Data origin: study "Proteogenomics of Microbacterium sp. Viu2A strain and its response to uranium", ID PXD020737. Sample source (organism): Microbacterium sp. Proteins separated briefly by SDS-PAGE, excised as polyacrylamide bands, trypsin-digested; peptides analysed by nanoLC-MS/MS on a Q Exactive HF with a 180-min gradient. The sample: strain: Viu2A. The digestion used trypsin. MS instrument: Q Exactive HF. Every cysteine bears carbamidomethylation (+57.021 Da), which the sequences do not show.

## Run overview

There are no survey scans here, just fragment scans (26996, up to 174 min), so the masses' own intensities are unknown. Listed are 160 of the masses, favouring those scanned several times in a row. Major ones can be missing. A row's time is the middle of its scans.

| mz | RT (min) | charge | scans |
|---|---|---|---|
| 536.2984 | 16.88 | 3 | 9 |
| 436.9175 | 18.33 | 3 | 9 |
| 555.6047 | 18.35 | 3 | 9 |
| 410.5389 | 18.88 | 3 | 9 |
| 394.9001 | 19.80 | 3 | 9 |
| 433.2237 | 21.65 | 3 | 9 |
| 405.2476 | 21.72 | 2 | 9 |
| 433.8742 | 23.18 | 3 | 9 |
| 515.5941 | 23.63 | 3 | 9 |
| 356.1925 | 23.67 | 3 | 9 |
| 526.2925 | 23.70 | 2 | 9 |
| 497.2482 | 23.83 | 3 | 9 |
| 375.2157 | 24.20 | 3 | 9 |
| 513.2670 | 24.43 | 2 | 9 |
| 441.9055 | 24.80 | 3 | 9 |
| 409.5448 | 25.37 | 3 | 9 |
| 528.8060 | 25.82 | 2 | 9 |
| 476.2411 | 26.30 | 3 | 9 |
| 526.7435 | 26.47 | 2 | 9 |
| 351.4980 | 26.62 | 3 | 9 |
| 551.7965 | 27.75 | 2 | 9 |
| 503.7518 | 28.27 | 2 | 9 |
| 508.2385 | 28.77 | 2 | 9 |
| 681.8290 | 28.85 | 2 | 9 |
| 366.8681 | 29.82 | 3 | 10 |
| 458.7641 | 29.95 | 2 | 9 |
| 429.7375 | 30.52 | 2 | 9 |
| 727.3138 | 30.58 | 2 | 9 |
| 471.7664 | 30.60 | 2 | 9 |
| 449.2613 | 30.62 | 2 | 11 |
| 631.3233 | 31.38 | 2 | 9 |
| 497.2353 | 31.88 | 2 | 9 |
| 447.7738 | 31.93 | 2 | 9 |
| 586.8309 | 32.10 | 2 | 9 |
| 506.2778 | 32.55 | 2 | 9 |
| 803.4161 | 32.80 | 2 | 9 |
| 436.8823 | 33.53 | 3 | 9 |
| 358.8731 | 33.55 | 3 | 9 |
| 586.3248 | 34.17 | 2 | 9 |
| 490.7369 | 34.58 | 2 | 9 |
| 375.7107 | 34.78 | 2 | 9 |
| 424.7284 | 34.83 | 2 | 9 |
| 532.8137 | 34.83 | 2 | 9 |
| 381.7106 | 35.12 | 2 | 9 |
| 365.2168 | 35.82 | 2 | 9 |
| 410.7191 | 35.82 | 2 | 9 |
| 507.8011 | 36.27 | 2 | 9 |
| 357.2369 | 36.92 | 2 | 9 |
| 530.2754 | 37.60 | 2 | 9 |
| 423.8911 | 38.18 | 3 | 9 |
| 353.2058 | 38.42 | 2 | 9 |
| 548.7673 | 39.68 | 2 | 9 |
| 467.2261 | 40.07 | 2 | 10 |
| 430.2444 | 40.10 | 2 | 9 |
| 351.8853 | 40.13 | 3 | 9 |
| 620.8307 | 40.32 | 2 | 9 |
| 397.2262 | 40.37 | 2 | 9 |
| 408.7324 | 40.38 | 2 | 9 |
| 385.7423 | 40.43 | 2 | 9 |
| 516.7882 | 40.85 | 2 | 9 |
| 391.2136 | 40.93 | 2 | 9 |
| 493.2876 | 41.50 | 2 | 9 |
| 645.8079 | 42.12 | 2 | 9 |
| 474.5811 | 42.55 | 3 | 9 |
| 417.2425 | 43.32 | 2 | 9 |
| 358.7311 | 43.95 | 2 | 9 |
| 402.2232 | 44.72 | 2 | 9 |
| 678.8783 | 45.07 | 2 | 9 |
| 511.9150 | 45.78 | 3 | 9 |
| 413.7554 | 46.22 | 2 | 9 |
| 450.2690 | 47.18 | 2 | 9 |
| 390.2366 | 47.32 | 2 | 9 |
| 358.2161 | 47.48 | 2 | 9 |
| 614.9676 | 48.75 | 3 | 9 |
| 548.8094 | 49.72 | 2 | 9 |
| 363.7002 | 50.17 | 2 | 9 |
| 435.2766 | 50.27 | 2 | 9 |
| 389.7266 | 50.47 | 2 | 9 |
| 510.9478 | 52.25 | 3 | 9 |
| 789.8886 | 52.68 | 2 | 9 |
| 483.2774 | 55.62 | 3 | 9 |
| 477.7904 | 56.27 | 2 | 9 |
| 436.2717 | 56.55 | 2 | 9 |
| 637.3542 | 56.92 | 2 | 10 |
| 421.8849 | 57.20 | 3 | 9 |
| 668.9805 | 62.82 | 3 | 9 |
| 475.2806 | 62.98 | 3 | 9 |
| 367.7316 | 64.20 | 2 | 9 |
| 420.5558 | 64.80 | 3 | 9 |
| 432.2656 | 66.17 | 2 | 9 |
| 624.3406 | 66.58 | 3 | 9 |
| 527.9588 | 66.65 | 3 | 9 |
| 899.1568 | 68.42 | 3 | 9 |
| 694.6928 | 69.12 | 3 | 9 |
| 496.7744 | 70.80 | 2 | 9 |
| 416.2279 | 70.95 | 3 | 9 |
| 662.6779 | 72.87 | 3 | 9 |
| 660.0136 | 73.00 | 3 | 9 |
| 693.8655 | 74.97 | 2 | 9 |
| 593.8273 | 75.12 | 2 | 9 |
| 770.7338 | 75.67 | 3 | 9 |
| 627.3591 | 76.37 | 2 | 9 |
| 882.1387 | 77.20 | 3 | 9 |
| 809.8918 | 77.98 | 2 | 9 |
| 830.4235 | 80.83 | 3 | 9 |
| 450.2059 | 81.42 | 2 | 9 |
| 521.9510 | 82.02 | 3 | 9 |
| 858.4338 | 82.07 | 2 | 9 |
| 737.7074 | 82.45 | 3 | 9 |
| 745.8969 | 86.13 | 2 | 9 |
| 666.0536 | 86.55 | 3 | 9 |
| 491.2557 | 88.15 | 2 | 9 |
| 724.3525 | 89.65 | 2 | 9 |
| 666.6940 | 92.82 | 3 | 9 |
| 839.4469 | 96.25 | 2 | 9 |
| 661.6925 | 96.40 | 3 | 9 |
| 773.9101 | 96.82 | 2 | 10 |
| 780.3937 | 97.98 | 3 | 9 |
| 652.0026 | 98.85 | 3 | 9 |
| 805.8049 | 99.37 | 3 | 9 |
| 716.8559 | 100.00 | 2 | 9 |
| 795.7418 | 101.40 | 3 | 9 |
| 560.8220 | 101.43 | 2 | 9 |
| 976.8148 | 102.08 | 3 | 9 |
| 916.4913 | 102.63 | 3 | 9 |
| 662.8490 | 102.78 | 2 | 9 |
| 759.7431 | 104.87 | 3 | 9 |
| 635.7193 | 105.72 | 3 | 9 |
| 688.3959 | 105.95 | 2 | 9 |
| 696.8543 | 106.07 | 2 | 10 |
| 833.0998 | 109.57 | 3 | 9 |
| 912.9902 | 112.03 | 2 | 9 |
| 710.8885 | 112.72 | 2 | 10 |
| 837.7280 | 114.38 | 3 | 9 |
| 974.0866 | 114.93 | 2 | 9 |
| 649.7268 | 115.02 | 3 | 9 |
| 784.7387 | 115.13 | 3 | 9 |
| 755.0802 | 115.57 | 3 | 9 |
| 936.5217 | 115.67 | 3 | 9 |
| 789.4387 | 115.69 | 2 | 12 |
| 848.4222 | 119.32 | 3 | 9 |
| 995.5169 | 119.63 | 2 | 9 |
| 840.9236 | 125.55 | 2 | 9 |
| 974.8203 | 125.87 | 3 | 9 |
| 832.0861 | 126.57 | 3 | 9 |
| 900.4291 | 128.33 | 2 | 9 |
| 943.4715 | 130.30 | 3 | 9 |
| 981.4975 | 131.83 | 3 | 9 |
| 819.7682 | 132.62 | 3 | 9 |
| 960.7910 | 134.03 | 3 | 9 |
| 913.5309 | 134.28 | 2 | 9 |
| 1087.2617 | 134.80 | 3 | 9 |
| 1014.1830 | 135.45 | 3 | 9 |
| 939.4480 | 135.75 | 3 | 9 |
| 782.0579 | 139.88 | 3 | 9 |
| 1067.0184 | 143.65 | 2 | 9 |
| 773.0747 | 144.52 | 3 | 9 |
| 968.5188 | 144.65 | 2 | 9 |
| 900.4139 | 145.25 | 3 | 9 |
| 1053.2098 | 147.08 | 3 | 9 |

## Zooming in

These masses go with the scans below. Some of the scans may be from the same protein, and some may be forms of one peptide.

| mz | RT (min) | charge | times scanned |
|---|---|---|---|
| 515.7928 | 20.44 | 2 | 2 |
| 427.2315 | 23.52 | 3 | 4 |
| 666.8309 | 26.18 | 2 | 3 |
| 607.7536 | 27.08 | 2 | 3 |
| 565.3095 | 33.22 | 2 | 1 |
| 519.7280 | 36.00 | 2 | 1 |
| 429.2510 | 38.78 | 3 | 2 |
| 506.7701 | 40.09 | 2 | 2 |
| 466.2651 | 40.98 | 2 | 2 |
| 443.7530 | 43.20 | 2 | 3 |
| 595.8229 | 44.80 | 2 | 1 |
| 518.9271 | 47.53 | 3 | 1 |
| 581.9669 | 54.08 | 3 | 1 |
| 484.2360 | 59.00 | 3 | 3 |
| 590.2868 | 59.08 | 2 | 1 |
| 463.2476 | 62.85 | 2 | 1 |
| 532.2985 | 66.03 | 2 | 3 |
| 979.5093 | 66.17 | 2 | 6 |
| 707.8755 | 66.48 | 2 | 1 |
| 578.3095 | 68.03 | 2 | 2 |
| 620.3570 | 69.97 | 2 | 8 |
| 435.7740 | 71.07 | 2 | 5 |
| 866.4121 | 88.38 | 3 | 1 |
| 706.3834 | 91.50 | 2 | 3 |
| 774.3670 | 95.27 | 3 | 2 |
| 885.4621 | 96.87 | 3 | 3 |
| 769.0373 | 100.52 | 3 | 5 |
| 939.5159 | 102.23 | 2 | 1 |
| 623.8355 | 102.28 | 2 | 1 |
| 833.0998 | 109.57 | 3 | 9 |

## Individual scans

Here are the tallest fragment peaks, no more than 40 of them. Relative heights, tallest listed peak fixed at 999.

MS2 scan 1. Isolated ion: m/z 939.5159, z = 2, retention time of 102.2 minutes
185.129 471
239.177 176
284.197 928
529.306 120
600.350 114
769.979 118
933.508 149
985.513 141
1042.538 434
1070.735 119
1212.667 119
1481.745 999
Peptide candidates:
1) LAVIPGDGIGPEVIAEAEK	90%
Source protein: 3-isopropylmalate dehydrogenase (leuB, A0AAD4A025, Microbacterium maritypicum)
Annotated peaks: y9 985.51 | y10 1042.54 | y15 1481.75 | b2 185.13 | b3 284.20

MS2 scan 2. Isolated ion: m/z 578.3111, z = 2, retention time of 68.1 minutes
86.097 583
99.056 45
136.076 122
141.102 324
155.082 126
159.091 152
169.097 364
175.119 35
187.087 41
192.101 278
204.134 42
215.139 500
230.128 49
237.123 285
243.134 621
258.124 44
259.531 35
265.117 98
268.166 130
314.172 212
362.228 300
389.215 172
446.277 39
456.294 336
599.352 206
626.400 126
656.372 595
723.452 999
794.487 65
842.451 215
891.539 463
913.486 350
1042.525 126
Peptide candidates:
1) IEAWGPLGQGK	99%
Source protein: 2,5-diketo-D-gluconic acid reductase (MLI01_06650, A0A4Y4B5M7, Microbacterium maritypicum)
Annotated peaks: y2 204.13 | y4 389.22 | y6 599.35 | y7 656.37 | y8 842.45 | y9 913.49 | y10 1042.53 | b2 243.13 | b3 314.17 | a2 215.14 | int. GP 155.08 | int. AW-CO 230.13 | int. AW 258.12 | int. GPL 268.17 | imm L/I 86.10 | imm W 159.09
Likely also present: YTPAPGLPALR [z=2] - y1 175.12 | b2 265.12 | y4 456.29 | y6 626.40 | y7 723.45 | y8 794.49 | y9 891.54

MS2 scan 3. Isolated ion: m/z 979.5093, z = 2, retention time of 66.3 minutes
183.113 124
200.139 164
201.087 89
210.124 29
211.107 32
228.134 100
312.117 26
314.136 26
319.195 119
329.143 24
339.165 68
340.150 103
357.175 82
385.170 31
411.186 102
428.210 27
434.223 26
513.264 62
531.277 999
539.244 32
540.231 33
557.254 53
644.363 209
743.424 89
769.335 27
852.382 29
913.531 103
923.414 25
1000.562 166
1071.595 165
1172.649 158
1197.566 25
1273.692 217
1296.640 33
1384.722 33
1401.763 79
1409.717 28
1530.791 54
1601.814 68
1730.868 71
Peptide candidates:
1) QVEAEQTTASGLVIPDTAK	99%
Source protein: Co-chaperone GroES (groES, A0ACD4B8W6, Microbacterium maritypicum)
Annotated peaks: y3 319.20 | y4 434.22 | y5 531.28 | y6 644.36 | y7 743.42 | y9 913.53 | y10 1000.56 | y11 1071.60 | y12 1172.65 | y13 1273.69 | y14 1401.76 | y15 1530.79 | y16 1601.81 | y17 1730.87 | b2 228.13 | b3 357.18 | b4 428.21 | b5 557.25 | y5-H2O 513.26 | y14-NH3 1384.72 | b2-H2O 210.12 | b2-NH3 211.11 | b3-H2O 339.17 | b3-NH3 340.15 | b4-NH3 411.19 | b5-H2O 539.24 | b5-NH3 540.23 | b7-NH3 769.34 | b12-H2O 1197.57 | b13-H2O 1296.64 | b14-H2O 1409.72 | a2 200.14 | int. EA 201.09 | int. PDT 314.14 | int. AEQ 329.14 | int. PDTA 385.17

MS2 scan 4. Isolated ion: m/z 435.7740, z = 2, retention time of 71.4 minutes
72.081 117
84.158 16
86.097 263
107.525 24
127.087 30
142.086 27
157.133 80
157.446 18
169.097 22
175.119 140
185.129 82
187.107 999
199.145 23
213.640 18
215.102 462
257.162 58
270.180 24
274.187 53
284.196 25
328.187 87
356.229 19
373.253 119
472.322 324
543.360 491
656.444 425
Peptide candidates:
1) DVLAVVVR	98%
Source protein: Co-chaperone GroES (groES, A0ACD4B8W6, Microbacterium maritypicum)
Annotated peaks: y1 175.12 | y2 274.19 | y3 373.25 | y4 472.32 | y5 543.36 | y6 656.44 | b2 215.10 | b3 328.19 | y2-NH3 257.16 | y3-NH3 356.23 | a2 187.11 | int. LA-CO 157.13 | int. LA 185.13 | int. VV 199.15 | int. AVV 270.18 | int. VLA 284.20 | imm V 72.08 | imm L/I 86.10

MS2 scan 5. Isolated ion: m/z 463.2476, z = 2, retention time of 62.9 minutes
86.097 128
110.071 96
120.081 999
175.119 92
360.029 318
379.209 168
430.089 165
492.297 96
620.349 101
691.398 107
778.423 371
Peptide candidates:
1) FSAQLGFR	99%
Source protein: CCA tRNA nucleotidyltransferase (F6W70_17030, A0AAD3WZQ4, Microbacterium maritypicum)
Annotated peaks: y1 175.12 | y3 379.21 | y4 492.30 | y5 620.35 | y6 691.40 | y7 778.42 | imm L/I 86.10 | imm F 120.08

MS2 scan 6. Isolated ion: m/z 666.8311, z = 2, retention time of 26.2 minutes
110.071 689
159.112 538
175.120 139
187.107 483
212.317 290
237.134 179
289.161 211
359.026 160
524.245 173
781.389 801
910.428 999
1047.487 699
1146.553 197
Peptide candidates:
1) SVVHETVYENR	99%
Source protein: UDP-N-acetylglucosamine 1-carboxyvinyltransferase (murA, A0ACD4B1I0, Microbacterium maritypicum)
Annotated peaks: y1 175.12 | y2 289.16 | y6 781.39 | y7 910.43 | y8 1047.49 | y8^2+ 524.25 | y9 1146.55 | b2 187.11 | a2 159.11 | int. VH 237.13 | imm H 110.07

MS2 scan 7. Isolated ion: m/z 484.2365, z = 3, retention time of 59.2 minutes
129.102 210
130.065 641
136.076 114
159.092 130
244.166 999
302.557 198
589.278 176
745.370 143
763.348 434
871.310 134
Peptide candidates:
1) DRFWTGVTEDPK	90%
Source protein: Isoleucine--tRNA ligase (ileS, A0ACD4BAE7, Microbacterium maritypicum)
Annotated peaks: y2 244.17 | y5 589.28 | y7 745.37 | b6 763.35 | y1-H2O 129.10 | imm W 159.09

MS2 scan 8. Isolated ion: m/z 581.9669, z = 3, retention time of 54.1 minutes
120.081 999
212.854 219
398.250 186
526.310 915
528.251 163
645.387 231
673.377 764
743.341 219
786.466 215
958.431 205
Peptide candidates:
1) RIQQFLSQNTYM(+15.99)AK	90%
Source protein: F0F1 ATP synthase subunit beta (atpD, A0ACD4B2A3, Microbacterium maritypicum)
Annotated peaks: y4 528.25 | y6 743.34 | y8 958.43 | b3 398.25 | b4 526.31 | b5 673.38 | b6 786.47 | a5 645.39 | imm F 120.08

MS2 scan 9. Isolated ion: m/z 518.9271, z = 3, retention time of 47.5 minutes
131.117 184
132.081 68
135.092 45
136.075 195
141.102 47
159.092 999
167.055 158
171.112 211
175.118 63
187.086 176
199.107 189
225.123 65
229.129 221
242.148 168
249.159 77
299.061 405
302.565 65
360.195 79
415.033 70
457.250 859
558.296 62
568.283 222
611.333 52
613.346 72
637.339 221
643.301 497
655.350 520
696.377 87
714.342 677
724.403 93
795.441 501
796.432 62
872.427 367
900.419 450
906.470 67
Peptide candidates:
1) LREEDAWPTPAGGR	99%
Source protein: M18 family aminopeptidase (PWF71_14280, A0AAJ5VA27, Microbacterium maritypicum)
Annotated peaks: y1 175.12 | y4 360.20 | y5 457.25 | y5^2+ 229.13 | y6 558.30 | y7 655.35 | b5 643.30 | b6 714.34 | b7 900.42 | y7-H2O 637.34 | a7 872.43 | int. PT-CO 171.11 | int. PT 199.11 | imm W 159.09

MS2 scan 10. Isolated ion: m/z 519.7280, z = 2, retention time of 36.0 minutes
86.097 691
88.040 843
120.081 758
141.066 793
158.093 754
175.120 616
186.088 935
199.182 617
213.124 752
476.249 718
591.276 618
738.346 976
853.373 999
Peptide candidates:
1) NADFDVSDR	99%
Source protein: Isoleucine--tRNA ligase (ileS, A0ACD4BAE7, Microbacterium maritypicum)
Annotated peaks: y1 175.12 | y4 476.25 | y5 591.28 | y6 738.35 | y7 853.37 | b2 186.09 | a2 158.09 | imm D 88.04 | imm F 120.08

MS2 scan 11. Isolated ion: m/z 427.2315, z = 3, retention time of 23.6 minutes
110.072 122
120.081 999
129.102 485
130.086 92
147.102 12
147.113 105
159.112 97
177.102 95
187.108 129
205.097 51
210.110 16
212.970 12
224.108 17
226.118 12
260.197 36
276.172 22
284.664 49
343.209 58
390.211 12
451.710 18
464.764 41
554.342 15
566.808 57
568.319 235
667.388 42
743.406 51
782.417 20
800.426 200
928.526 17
Peptide candidates:
1) FGFKGPDQQKK	99%
Source protein: Energy-dependent translational throttle protein EttA (ettA, A0ACD4B1E5, Microbacterium maritypicum)
Annotated peaks: y1 147.11 | y6 743.41 | y7 800.43 | y8 928.53 | y8^2+ 464.76 | y10^2+ 566.81 | b2 205.10 | y1-H2O 129.10 | y1-NH3 130.09 | y7-H2O 782.42 | a2 177.10 | int. FK 276.17 | int. GFKG 390.21 | imm F 120.08

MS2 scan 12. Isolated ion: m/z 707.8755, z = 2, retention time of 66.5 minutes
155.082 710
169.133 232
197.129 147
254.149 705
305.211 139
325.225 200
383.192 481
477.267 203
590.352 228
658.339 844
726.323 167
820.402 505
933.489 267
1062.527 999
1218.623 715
Peptide candidates:
1) VPGVEIDDIGTTAK	99%
Source protein: 3-phosphoshikimate 1-carboxyvinyltransferase (aroA, A0AAD3X473, Microbacterium maritypicum)
Annotated peaks: y5 477.27 | y6 590.35 | y8 820.40 | y9 933.49 | y10 1062.53 | y12 1218.62 | y13^2+ 658.34 | b2 197.13 | b3 254.15 | a2 169.13 | int. PG 155.08 | int. PGVE 383.19

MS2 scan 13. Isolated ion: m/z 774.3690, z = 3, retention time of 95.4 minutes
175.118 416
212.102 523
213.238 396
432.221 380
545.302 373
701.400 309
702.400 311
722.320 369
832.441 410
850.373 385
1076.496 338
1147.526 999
Peptide candidates:
1) M(+15.99)PSAVGYQPNLADEMGVLQER	90%
Source protein: F0F1 ATP synthase subunit beta (atpD, A0ACD4B2A3, Microbacterium maritypicum)
Annotated peaks: y1 175.12 | y3 432.22 | y4 545.30 | y6 701.40 | y7 832.44 | y9 1076.50 | y10 1147.53 | b7 722.32 | b8 850.37 | int. PN 212.10

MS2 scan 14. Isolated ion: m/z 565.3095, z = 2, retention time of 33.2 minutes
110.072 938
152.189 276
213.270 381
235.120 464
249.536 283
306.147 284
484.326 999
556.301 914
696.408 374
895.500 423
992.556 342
Peptide candidates:
1) HPGAAPDVPLR	90%
Source protein: CCA tRNA nucleotidyltransferase (F6W70_17030, A0AAD3WZQ4, Microbacterium maritypicum)
Annotated peaks: y4 484.33 | y6 696.41 | y9 895.50 | y10 992.56 | b2 235.12 | precursor-H2O^2+ 556.30 | imm H 110.07

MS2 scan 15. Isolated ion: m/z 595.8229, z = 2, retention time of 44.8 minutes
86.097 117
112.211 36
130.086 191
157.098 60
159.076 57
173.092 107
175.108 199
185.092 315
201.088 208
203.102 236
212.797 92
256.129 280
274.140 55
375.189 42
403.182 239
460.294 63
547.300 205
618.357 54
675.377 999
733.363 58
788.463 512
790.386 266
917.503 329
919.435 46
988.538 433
Peptide candidates:
1) TTAEIGSAITAR	99%
Source protein: 3-isopropylmalate dehydrogenase (leuB, A0AAD4A025, Microbacterium maritypicum)
Annotated peaks: y4 460.29 | y6 618.36 | y7 675.38 | y8 788.46 | y9 917.50 | y10 988.54 | b2 203.10 | b3 274.14 | b4 403.18 | b2-H2O 185.09 | b3-H2O 256.13 | a2 175.11 | a4 375.19 | int. SA 159.08 | int. TA 173.09 | int. AE 201.09 | imm L/I 86.10

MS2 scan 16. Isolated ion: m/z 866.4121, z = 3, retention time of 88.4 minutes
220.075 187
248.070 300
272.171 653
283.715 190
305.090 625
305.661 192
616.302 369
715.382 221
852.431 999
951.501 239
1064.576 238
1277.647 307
Peptide candidates:
1) CSGADSEGTLNDVNLLVHVSQEPR	90%
Source protein: LCP family protein (PWF71_03260, A0AAJ5VCF9, Microbacterium maritypicum)
Annotated peaks: y2 272.17 | y5 616.30 | y6 715.38 | y7 852.43 | y8 951.50 | y9 1064.58 | b2 248.07 | b3 305.09 | a2 220.08

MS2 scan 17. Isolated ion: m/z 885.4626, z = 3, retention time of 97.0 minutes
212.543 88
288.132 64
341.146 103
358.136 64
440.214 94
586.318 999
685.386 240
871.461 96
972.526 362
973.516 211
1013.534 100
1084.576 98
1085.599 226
Peptide candidates:
1) VTDIKDDLLANNEQITWVPENVK	90%
Source protein: Isoleucine--tRNA ligase (ileS, A0ACD4BAE7, Microbacterium maritypicum)
Annotated peaks: y5 586.32 | y6 685.39 | y7 871.46 | y8 972.53 | y9 1085.60 | b9 1013.53 | b10 1084.58 | int. TW 288.13 | int. PEN 341.15 | int. NNE 358.14 | int. VPEN 440.21

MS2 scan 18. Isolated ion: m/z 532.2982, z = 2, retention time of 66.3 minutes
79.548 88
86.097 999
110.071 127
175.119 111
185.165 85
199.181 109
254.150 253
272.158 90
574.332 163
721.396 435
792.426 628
Peptide candidates:
1) ASIAFLQASR	90%
Source protein: Hypothetical MoxR-like ATPase (MLI01_00740, A0A4Y4B2X2, Microbacterium maritypicum)
Annotated peaks: y1 175.12 | y5 574.33 | y6 721.40 | y7 792.43 | b3 272.16 | b3-H2O 254.15 | imm L/I 86.10

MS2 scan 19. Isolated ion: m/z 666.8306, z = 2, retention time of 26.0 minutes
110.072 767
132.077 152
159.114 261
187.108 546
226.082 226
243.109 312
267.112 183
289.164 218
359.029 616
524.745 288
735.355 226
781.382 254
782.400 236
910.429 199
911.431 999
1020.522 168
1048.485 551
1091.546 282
The same precursor as scan 6 and at about the same time. Recurring here: scan 6's b2, y2, y6 and y7.
Peptide candidates:
1) SVVHETVYENR	90%
Source protein: UDP-N-acetylglucosamine 1-carboxyvinyltransferase (murA, A0ACD4B1I0, Microbacterium maritypicum)
Annotated peaks: y2 289.16 | y6 781.38 | y7 910.43 | b2 187.11 | a2 159.11 | imm H 110.07

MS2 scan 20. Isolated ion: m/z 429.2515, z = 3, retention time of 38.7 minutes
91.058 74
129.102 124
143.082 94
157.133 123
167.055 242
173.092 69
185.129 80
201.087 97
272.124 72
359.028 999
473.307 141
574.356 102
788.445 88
Peptide candidates:
1) LAAELDVTPTKK	90%
Source protein: Ribosomal RNA small subunit methyltransferase A (rsmA, A0AAJ5SHP2, Microbacterium maritypicum)
Annotated peaks: y4 473.31 | y5 574.36 | y7 788.45 | b2 185.13 | y1-H2O 129.10 | a2 157.13 | int. AAE 272.12

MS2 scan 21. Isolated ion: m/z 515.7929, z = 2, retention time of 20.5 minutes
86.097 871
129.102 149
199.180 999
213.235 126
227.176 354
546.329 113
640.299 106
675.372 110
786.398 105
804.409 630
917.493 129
Peptide candidates:
1) LLEEAEKAK	99%
Source protein: Membrane protein insertase YidC (yidC, A0AAD3ZX60, Microbacterium maritypicum)
Annotated peaks: y5 546.33 | y6 675.37 | y7 804.41 | y8 917.49 | b2 227.18 | y1-H2O 129.10 | y7-H2O 786.40 | a2 199.18 | imm L/I 86.10

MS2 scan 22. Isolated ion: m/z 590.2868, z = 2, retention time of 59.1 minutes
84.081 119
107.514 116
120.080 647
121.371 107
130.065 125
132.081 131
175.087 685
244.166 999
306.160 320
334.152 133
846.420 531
Peptide candidates:
1) FWTGVTEDPK	60%
Source protein: Isoleucine--tRNA ligase (ileS, A0ACD4BAE7, Microbacterium maritypicum), if the peptide is right
Annotated peaks: y2 244.17 | y8 846.42 | b2 334.15 | a2 306.16 | imm K-NH3 84.08 | imm F 120.08

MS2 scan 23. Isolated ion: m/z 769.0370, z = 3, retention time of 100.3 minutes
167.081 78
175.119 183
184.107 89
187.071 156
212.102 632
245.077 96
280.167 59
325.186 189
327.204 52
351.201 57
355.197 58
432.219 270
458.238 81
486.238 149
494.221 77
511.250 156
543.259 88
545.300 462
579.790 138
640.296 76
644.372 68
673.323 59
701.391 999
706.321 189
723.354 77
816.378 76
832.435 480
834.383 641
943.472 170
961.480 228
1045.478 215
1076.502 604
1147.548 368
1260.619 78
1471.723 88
Against scan 13, the neutral mass is about 16.00 Da lighter. The peaks in common include that scan's y1, y3, y4, y6, y7, y9 and y10. Shifted by that mass: that scan's b7 to 706.32, b8 to 834.38.
Peptide candidates:
1) MPSAVGYQPNLADEMGVLQER	99%
Source protein: F0F1 ATP synthase subunit beta (atpD, A0ACD4B2A3, Microbacterium maritypicum)
Annotated peaks: y1 175.12 | y3 432.22 | y4 545.30 | y5 644.37 | y6 701.39 | y6^2+ 351.20 | y7 832.44 | y8 961.48 | y9 1076.50 | y10 1147.55 | y11 1260.62 | y13 1471.72 | b5 486.24 | b6 543.26 | b7 706.32 | b8 834.38 | b10 1045.48 | y8-H2O 943.47 | b8-H2O 816.38 | int. PN-CO 184.11 | int. AD 187.07 | int. PN 212.10 | int. DE 245.08 | int. PNL 325.19 | int. PSAV 355.20 | int. PNLAD 511.25 | int. PNLADE 640.30

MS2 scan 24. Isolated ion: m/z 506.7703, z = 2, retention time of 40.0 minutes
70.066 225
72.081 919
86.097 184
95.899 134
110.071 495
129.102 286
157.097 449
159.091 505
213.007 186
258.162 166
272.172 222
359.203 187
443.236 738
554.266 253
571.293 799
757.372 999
Peptide candidates:
1) GVVWQGNPR	99%
Source protein: Trimethylamine monooxygenase (PWF71_00465, A0AAJ5VBF2, Microbacterium maritypicum)
Annotated peaks: y2 272.17 | y4 443.24 | y5 571.29 | y6 757.37 | b2 157.10 | y5-NH3 554.27 | a2 129.10 | imm P 70.07 | imm V 72.08 | imm W 159.09

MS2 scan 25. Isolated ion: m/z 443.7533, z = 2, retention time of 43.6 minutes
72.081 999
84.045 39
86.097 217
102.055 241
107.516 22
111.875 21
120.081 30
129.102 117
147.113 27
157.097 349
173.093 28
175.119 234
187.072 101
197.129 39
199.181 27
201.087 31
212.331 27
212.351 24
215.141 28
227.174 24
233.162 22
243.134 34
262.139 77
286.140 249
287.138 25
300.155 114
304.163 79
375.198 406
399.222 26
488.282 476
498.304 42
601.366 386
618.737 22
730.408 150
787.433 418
Peptide candidates:
1) VGELLAER	99%
Source protein: 50S ribosomal protein L18 (rplR, A0ACD4B450, Microbacterium maritypicum)
Annotated peaks: y1 175.12 | y2 304.16 | y3 375.20 | y4 488.28 | y5 601.37 | y6 730.41 | y7 787.43 | b2 157.10 | b3 286.14 | b4 399.22 | y2-NH3 287.14 | a2 129.10 | int. AE-CO 173.09 | int. GE 187.07 | int. LL-CO 199.18 | int. AE 201.09 | int. EL-CO 215.14 | int. LL 227.17 | int. EL 243.13 | int. GEL 300.16 | imm V 72.08 | imm E-H2O 84.05 | imm L/I 86.10 | imm E 102.06

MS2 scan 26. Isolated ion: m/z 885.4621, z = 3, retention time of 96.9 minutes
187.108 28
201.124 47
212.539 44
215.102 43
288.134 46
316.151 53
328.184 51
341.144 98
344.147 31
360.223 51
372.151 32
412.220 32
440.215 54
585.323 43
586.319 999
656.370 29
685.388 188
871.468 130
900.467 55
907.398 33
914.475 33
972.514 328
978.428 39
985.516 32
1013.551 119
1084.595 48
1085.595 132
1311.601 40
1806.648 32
Same precursor as scan 17 and at about the same time. Recurring here: that scan's b9, b10, y5, y6, y7, y8 and y9.
Peptide candidates:
1) VTDIKDDLLANNEQITWVPENVK	99%
Source protein: Isoleucine--tRNA ligase (ileS, A0ACD4BAE7, Microbacterium maritypicum)
Annotated peaks: y3 360.22 | y5 586.32 | y6 685.39 | y7 871.47 | y8 972.51 | y9 1085.60 | b2 201.12 | b3 316.15 | b8 900.47 | b9 1013.55 | b10 1084.60 | int. TW 288.13 | int. PEN 341.14 | int. DDL 344.15 | int. NEQ 372.15 | int. VPEN 440.22

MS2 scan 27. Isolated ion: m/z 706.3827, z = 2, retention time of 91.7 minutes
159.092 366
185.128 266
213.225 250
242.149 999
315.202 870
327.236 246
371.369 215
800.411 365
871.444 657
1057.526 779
Peptide candidates:
1) IAGLWAGVDVDPAK	90%
Source protein: ornithine aminotransferase (rocD, A0A4Y4BBV9, Microbacterium maritypicum)
Annotated peaks: y3 315.20 | y8 800.41 | y9 871.44 | y10 1057.53 | b2 185.13 | b3 242.15 | imm W 159.09

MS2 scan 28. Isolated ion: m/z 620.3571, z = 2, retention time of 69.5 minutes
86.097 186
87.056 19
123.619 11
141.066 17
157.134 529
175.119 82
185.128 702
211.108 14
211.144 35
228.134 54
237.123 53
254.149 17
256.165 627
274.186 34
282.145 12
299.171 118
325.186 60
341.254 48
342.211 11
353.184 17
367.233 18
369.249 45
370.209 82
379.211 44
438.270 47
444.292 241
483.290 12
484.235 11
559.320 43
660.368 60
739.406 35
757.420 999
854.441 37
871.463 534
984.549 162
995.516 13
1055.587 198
Peptide candidates:
1) AIALNPTDGIVR	99%
Source protein: F0F1 ATP synthase subunit beta (atpD, A0ACD4B2A3, Microbacterium maritypicum)
Annotated peaks: y1 175.12 | y2 274.19 | y4 444.29 | y5 559.32 | y6 660.37 | y7 757.42 | y7^2+ 379.21 | y8 871.46 | y9 984.55 | y10 1055.59 | b2 185.13 | b3 256.17 | b4 369.25 | b5 483.29 | y7-H2O 739.41 | y7-H2O^2+ 370.21 | y8-NH3 854.44 | a2 157.13 | a4 341.25 | int. LN 228.13 | int. ALN 299.17 | int. LNP 325.19 | imm L/I 86.10 | imm N 87.06

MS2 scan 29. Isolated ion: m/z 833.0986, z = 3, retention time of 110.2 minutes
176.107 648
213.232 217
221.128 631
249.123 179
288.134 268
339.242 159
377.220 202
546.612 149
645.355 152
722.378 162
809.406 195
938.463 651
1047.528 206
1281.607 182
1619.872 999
Peptide candidates:
1) FTGVEGSTVPLKETIESFDAITR	90%
Source protein: F0F1 ATP synthase subunit beta (atpD, A0ACD4B2A3, Microbacterium maritypicum)
Annotated peaks: y6 722.38 | y7 809.41 | y8 938.46 | y11 1281.61 | y14 1619.87 | b2 249.12 | b3-H2O 288.13 | a2 221.13

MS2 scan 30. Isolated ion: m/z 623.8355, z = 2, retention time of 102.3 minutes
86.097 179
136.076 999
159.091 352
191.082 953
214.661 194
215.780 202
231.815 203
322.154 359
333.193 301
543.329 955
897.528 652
Peptide candidates:
1) YWGSPIPIWK	90%
Source protein: Isoleucine--tRNA ligase (ileS, A0ACD4BAE7, Microbacterium maritypicum)
Annotated peaks: y2 333.19 | y4 543.33 | y8 897.53 | a2 322.15 | imm L/I 86.10 | imm Y 136.08 | imm W 159.09

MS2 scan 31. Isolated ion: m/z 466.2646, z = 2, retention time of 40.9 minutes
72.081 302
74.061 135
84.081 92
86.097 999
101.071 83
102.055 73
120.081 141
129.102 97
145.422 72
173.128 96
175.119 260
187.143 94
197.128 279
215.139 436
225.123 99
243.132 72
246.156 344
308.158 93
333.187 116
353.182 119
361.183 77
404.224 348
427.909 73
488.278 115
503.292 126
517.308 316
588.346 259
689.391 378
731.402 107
Peptide candidates:
1) ELTALAGTR	99%
Source protein: C4-type zinc ribbon domain-containing protein (NMQ05_08280, A0ACD4BBL3, Microbacterium maritypicum)
Annotated peaks: y1 175.12 | y3 333.19 | y4 404.22 | y5 517.31 | y6 588.35 | y7 689.39 | b2 243.13 | b2-H2O 225.12 | a1 102.06 | a2 215.14 | imm T 74.06 | imm L/I 86.10

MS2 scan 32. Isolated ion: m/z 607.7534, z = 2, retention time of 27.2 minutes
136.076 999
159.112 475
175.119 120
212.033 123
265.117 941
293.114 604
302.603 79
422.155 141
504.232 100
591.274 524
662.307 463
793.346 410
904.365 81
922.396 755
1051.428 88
Peptide candidates:
1) YEEMASEAER	99%
Source protein: Energy-dependent translational throttle protein EttA (ettA, A0ACD4B1E5, Microbacterium maritypicum)
Annotated peaks: y1 175.12 | y4 504.23 | y5 591.27 | y6 662.31 | y7 793.35 | y8 922.40 | y9 1051.43 | b2 293.11 | b3 422.16 | y8-H2O 904.37 | a2 265.12 | imm Y 136.08

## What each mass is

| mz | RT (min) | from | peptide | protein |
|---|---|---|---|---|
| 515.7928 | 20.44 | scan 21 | LLEEAEKAK | yidC |
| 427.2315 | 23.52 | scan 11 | FGFKGPDQQKK | ettA |
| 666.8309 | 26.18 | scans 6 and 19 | SVVHETVYENR | murA |
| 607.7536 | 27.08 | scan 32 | YEEMASEAER | ettA |
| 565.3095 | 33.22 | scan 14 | HPGAAPDVPLR | CCA tRNA nucleotidyltransferase (A0AAD3WZQ4) |
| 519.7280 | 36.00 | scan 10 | NADFDVSDR | ileS |
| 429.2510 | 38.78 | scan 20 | LAAELDVTPTKK | rsmA |
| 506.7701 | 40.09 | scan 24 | GVVWQGNPR | Trimethylamine monooxygenase (A0AAJ5VBF2) |
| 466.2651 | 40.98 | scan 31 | ELTALAGTR | C4-type zinc ribbon domain-containing protein (A0ACD4BBL3) |
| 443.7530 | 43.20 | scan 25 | VGELLAER | rplR |
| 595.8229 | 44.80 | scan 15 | TTAEIGSAITAR | leuB |
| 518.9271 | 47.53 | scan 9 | LREEDAWPTPAGGR | M18 family aminopeptidase (A0AAJ5VA27) |
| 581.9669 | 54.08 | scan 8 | RIQQFLSQNTYM(+15.99)AK | atpD |
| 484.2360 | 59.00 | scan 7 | DRFWTGVTEDPK | ileS |
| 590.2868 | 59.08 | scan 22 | FWTGVTEDPK (uncertain) | ileS, if the peptide is right |
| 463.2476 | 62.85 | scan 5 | FSAQLGFR | CCA tRNA nucleotidyltransferase (A0AAD3WZQ4) |
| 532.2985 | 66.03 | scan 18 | ASIAFLQASR | Hypothetical MoxR-like ATPase (A0A4Y4B2X2) |
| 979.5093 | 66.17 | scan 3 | QVEAEQTTASGLVIPDTAK | groES |
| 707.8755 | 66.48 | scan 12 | VPGVEIDDIGTTAK | aroA |
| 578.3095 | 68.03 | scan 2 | IEAWGPLGQGK | 2,5-diketo-D-gluconic acid reductase (A0A4Y4B5M7) |
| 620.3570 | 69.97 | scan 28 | AIALNPTDGIVR | atpD |
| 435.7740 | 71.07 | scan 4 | DVLAVVVR | groES |
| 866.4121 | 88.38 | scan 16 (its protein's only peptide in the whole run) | CSGADSEGTLNDVNLLVHVSQEPR | LCP family protein (A0AAJ5VCF9) (rests on one peptide) |
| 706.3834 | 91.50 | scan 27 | IAGLWAGVDVDPAK | rocD |
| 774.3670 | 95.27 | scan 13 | M(+15.99)PSAVGYQPNLADEMGVLQER | atpD |
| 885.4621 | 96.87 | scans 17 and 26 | VTDIKDDLLANNEQITWVPENVK | ileS |
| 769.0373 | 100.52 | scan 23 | MPSAVGYQPNLADEMGVLQER | atpD |
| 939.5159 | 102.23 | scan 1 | LAVIPGDGIGPEVIAEAEK | leuB |
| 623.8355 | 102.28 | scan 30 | YWGSPIPIWK | ileS |
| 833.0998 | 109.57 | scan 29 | FTGVEGSTVPLKETIESFDAITR | atpD |

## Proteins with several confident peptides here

- Scans 1 and 15: 2 peptides of 3-isopropylmalate dehydrogenase (leuB, A0AAD4A025, Microbacterium maritypicum). These scans cover residues 7-25 and 335-346 of its 347 residues.
- Scans 3 and 4: 2 peptides of Co-chaperone GroES (groES, A0ACD4B8W6, Microbacterium maritypicum). These scans cover residues 16-34 and 91-98 of its 98 residues.
- Scans 5 and 14: 2 peptides of CCA tRNA nucleotidyltransferase (F6W70_17030, A0AAD3WZQ4, Microbacterium maritypicum). These scans cover residues 180-187 and 279-289 of its 475 residues.
- Scans 7, 10, 17, 26 and 30: 4 peptides of Isoleucine--tRNA ligase (ileS, A0ACD4BAE7, Microbacterium maritypicum). These scans cover residues 463-485, 506-515, 790-801 and 1034-1042 of its 1129 residues. Scan 22 may belong here too.
- Scans 8, 13, 23, 28 and 29: 4 peptides of F0F1 ATP synthase subunit beta (atpD, A0ACD4B2A3, Microbacterium maritypicum). These scans cover residues 70-81, 281-301, 415-428 and 430-452 of its 484 residues.
- Scans 11 and 32: 2 peptides of Energy-dependent translational throttle protein EttA (ettA, A0ACD4B1E5, Microbacterium maritypicum). These scans cover residues 292-301 and 430-440 of its 559 residues.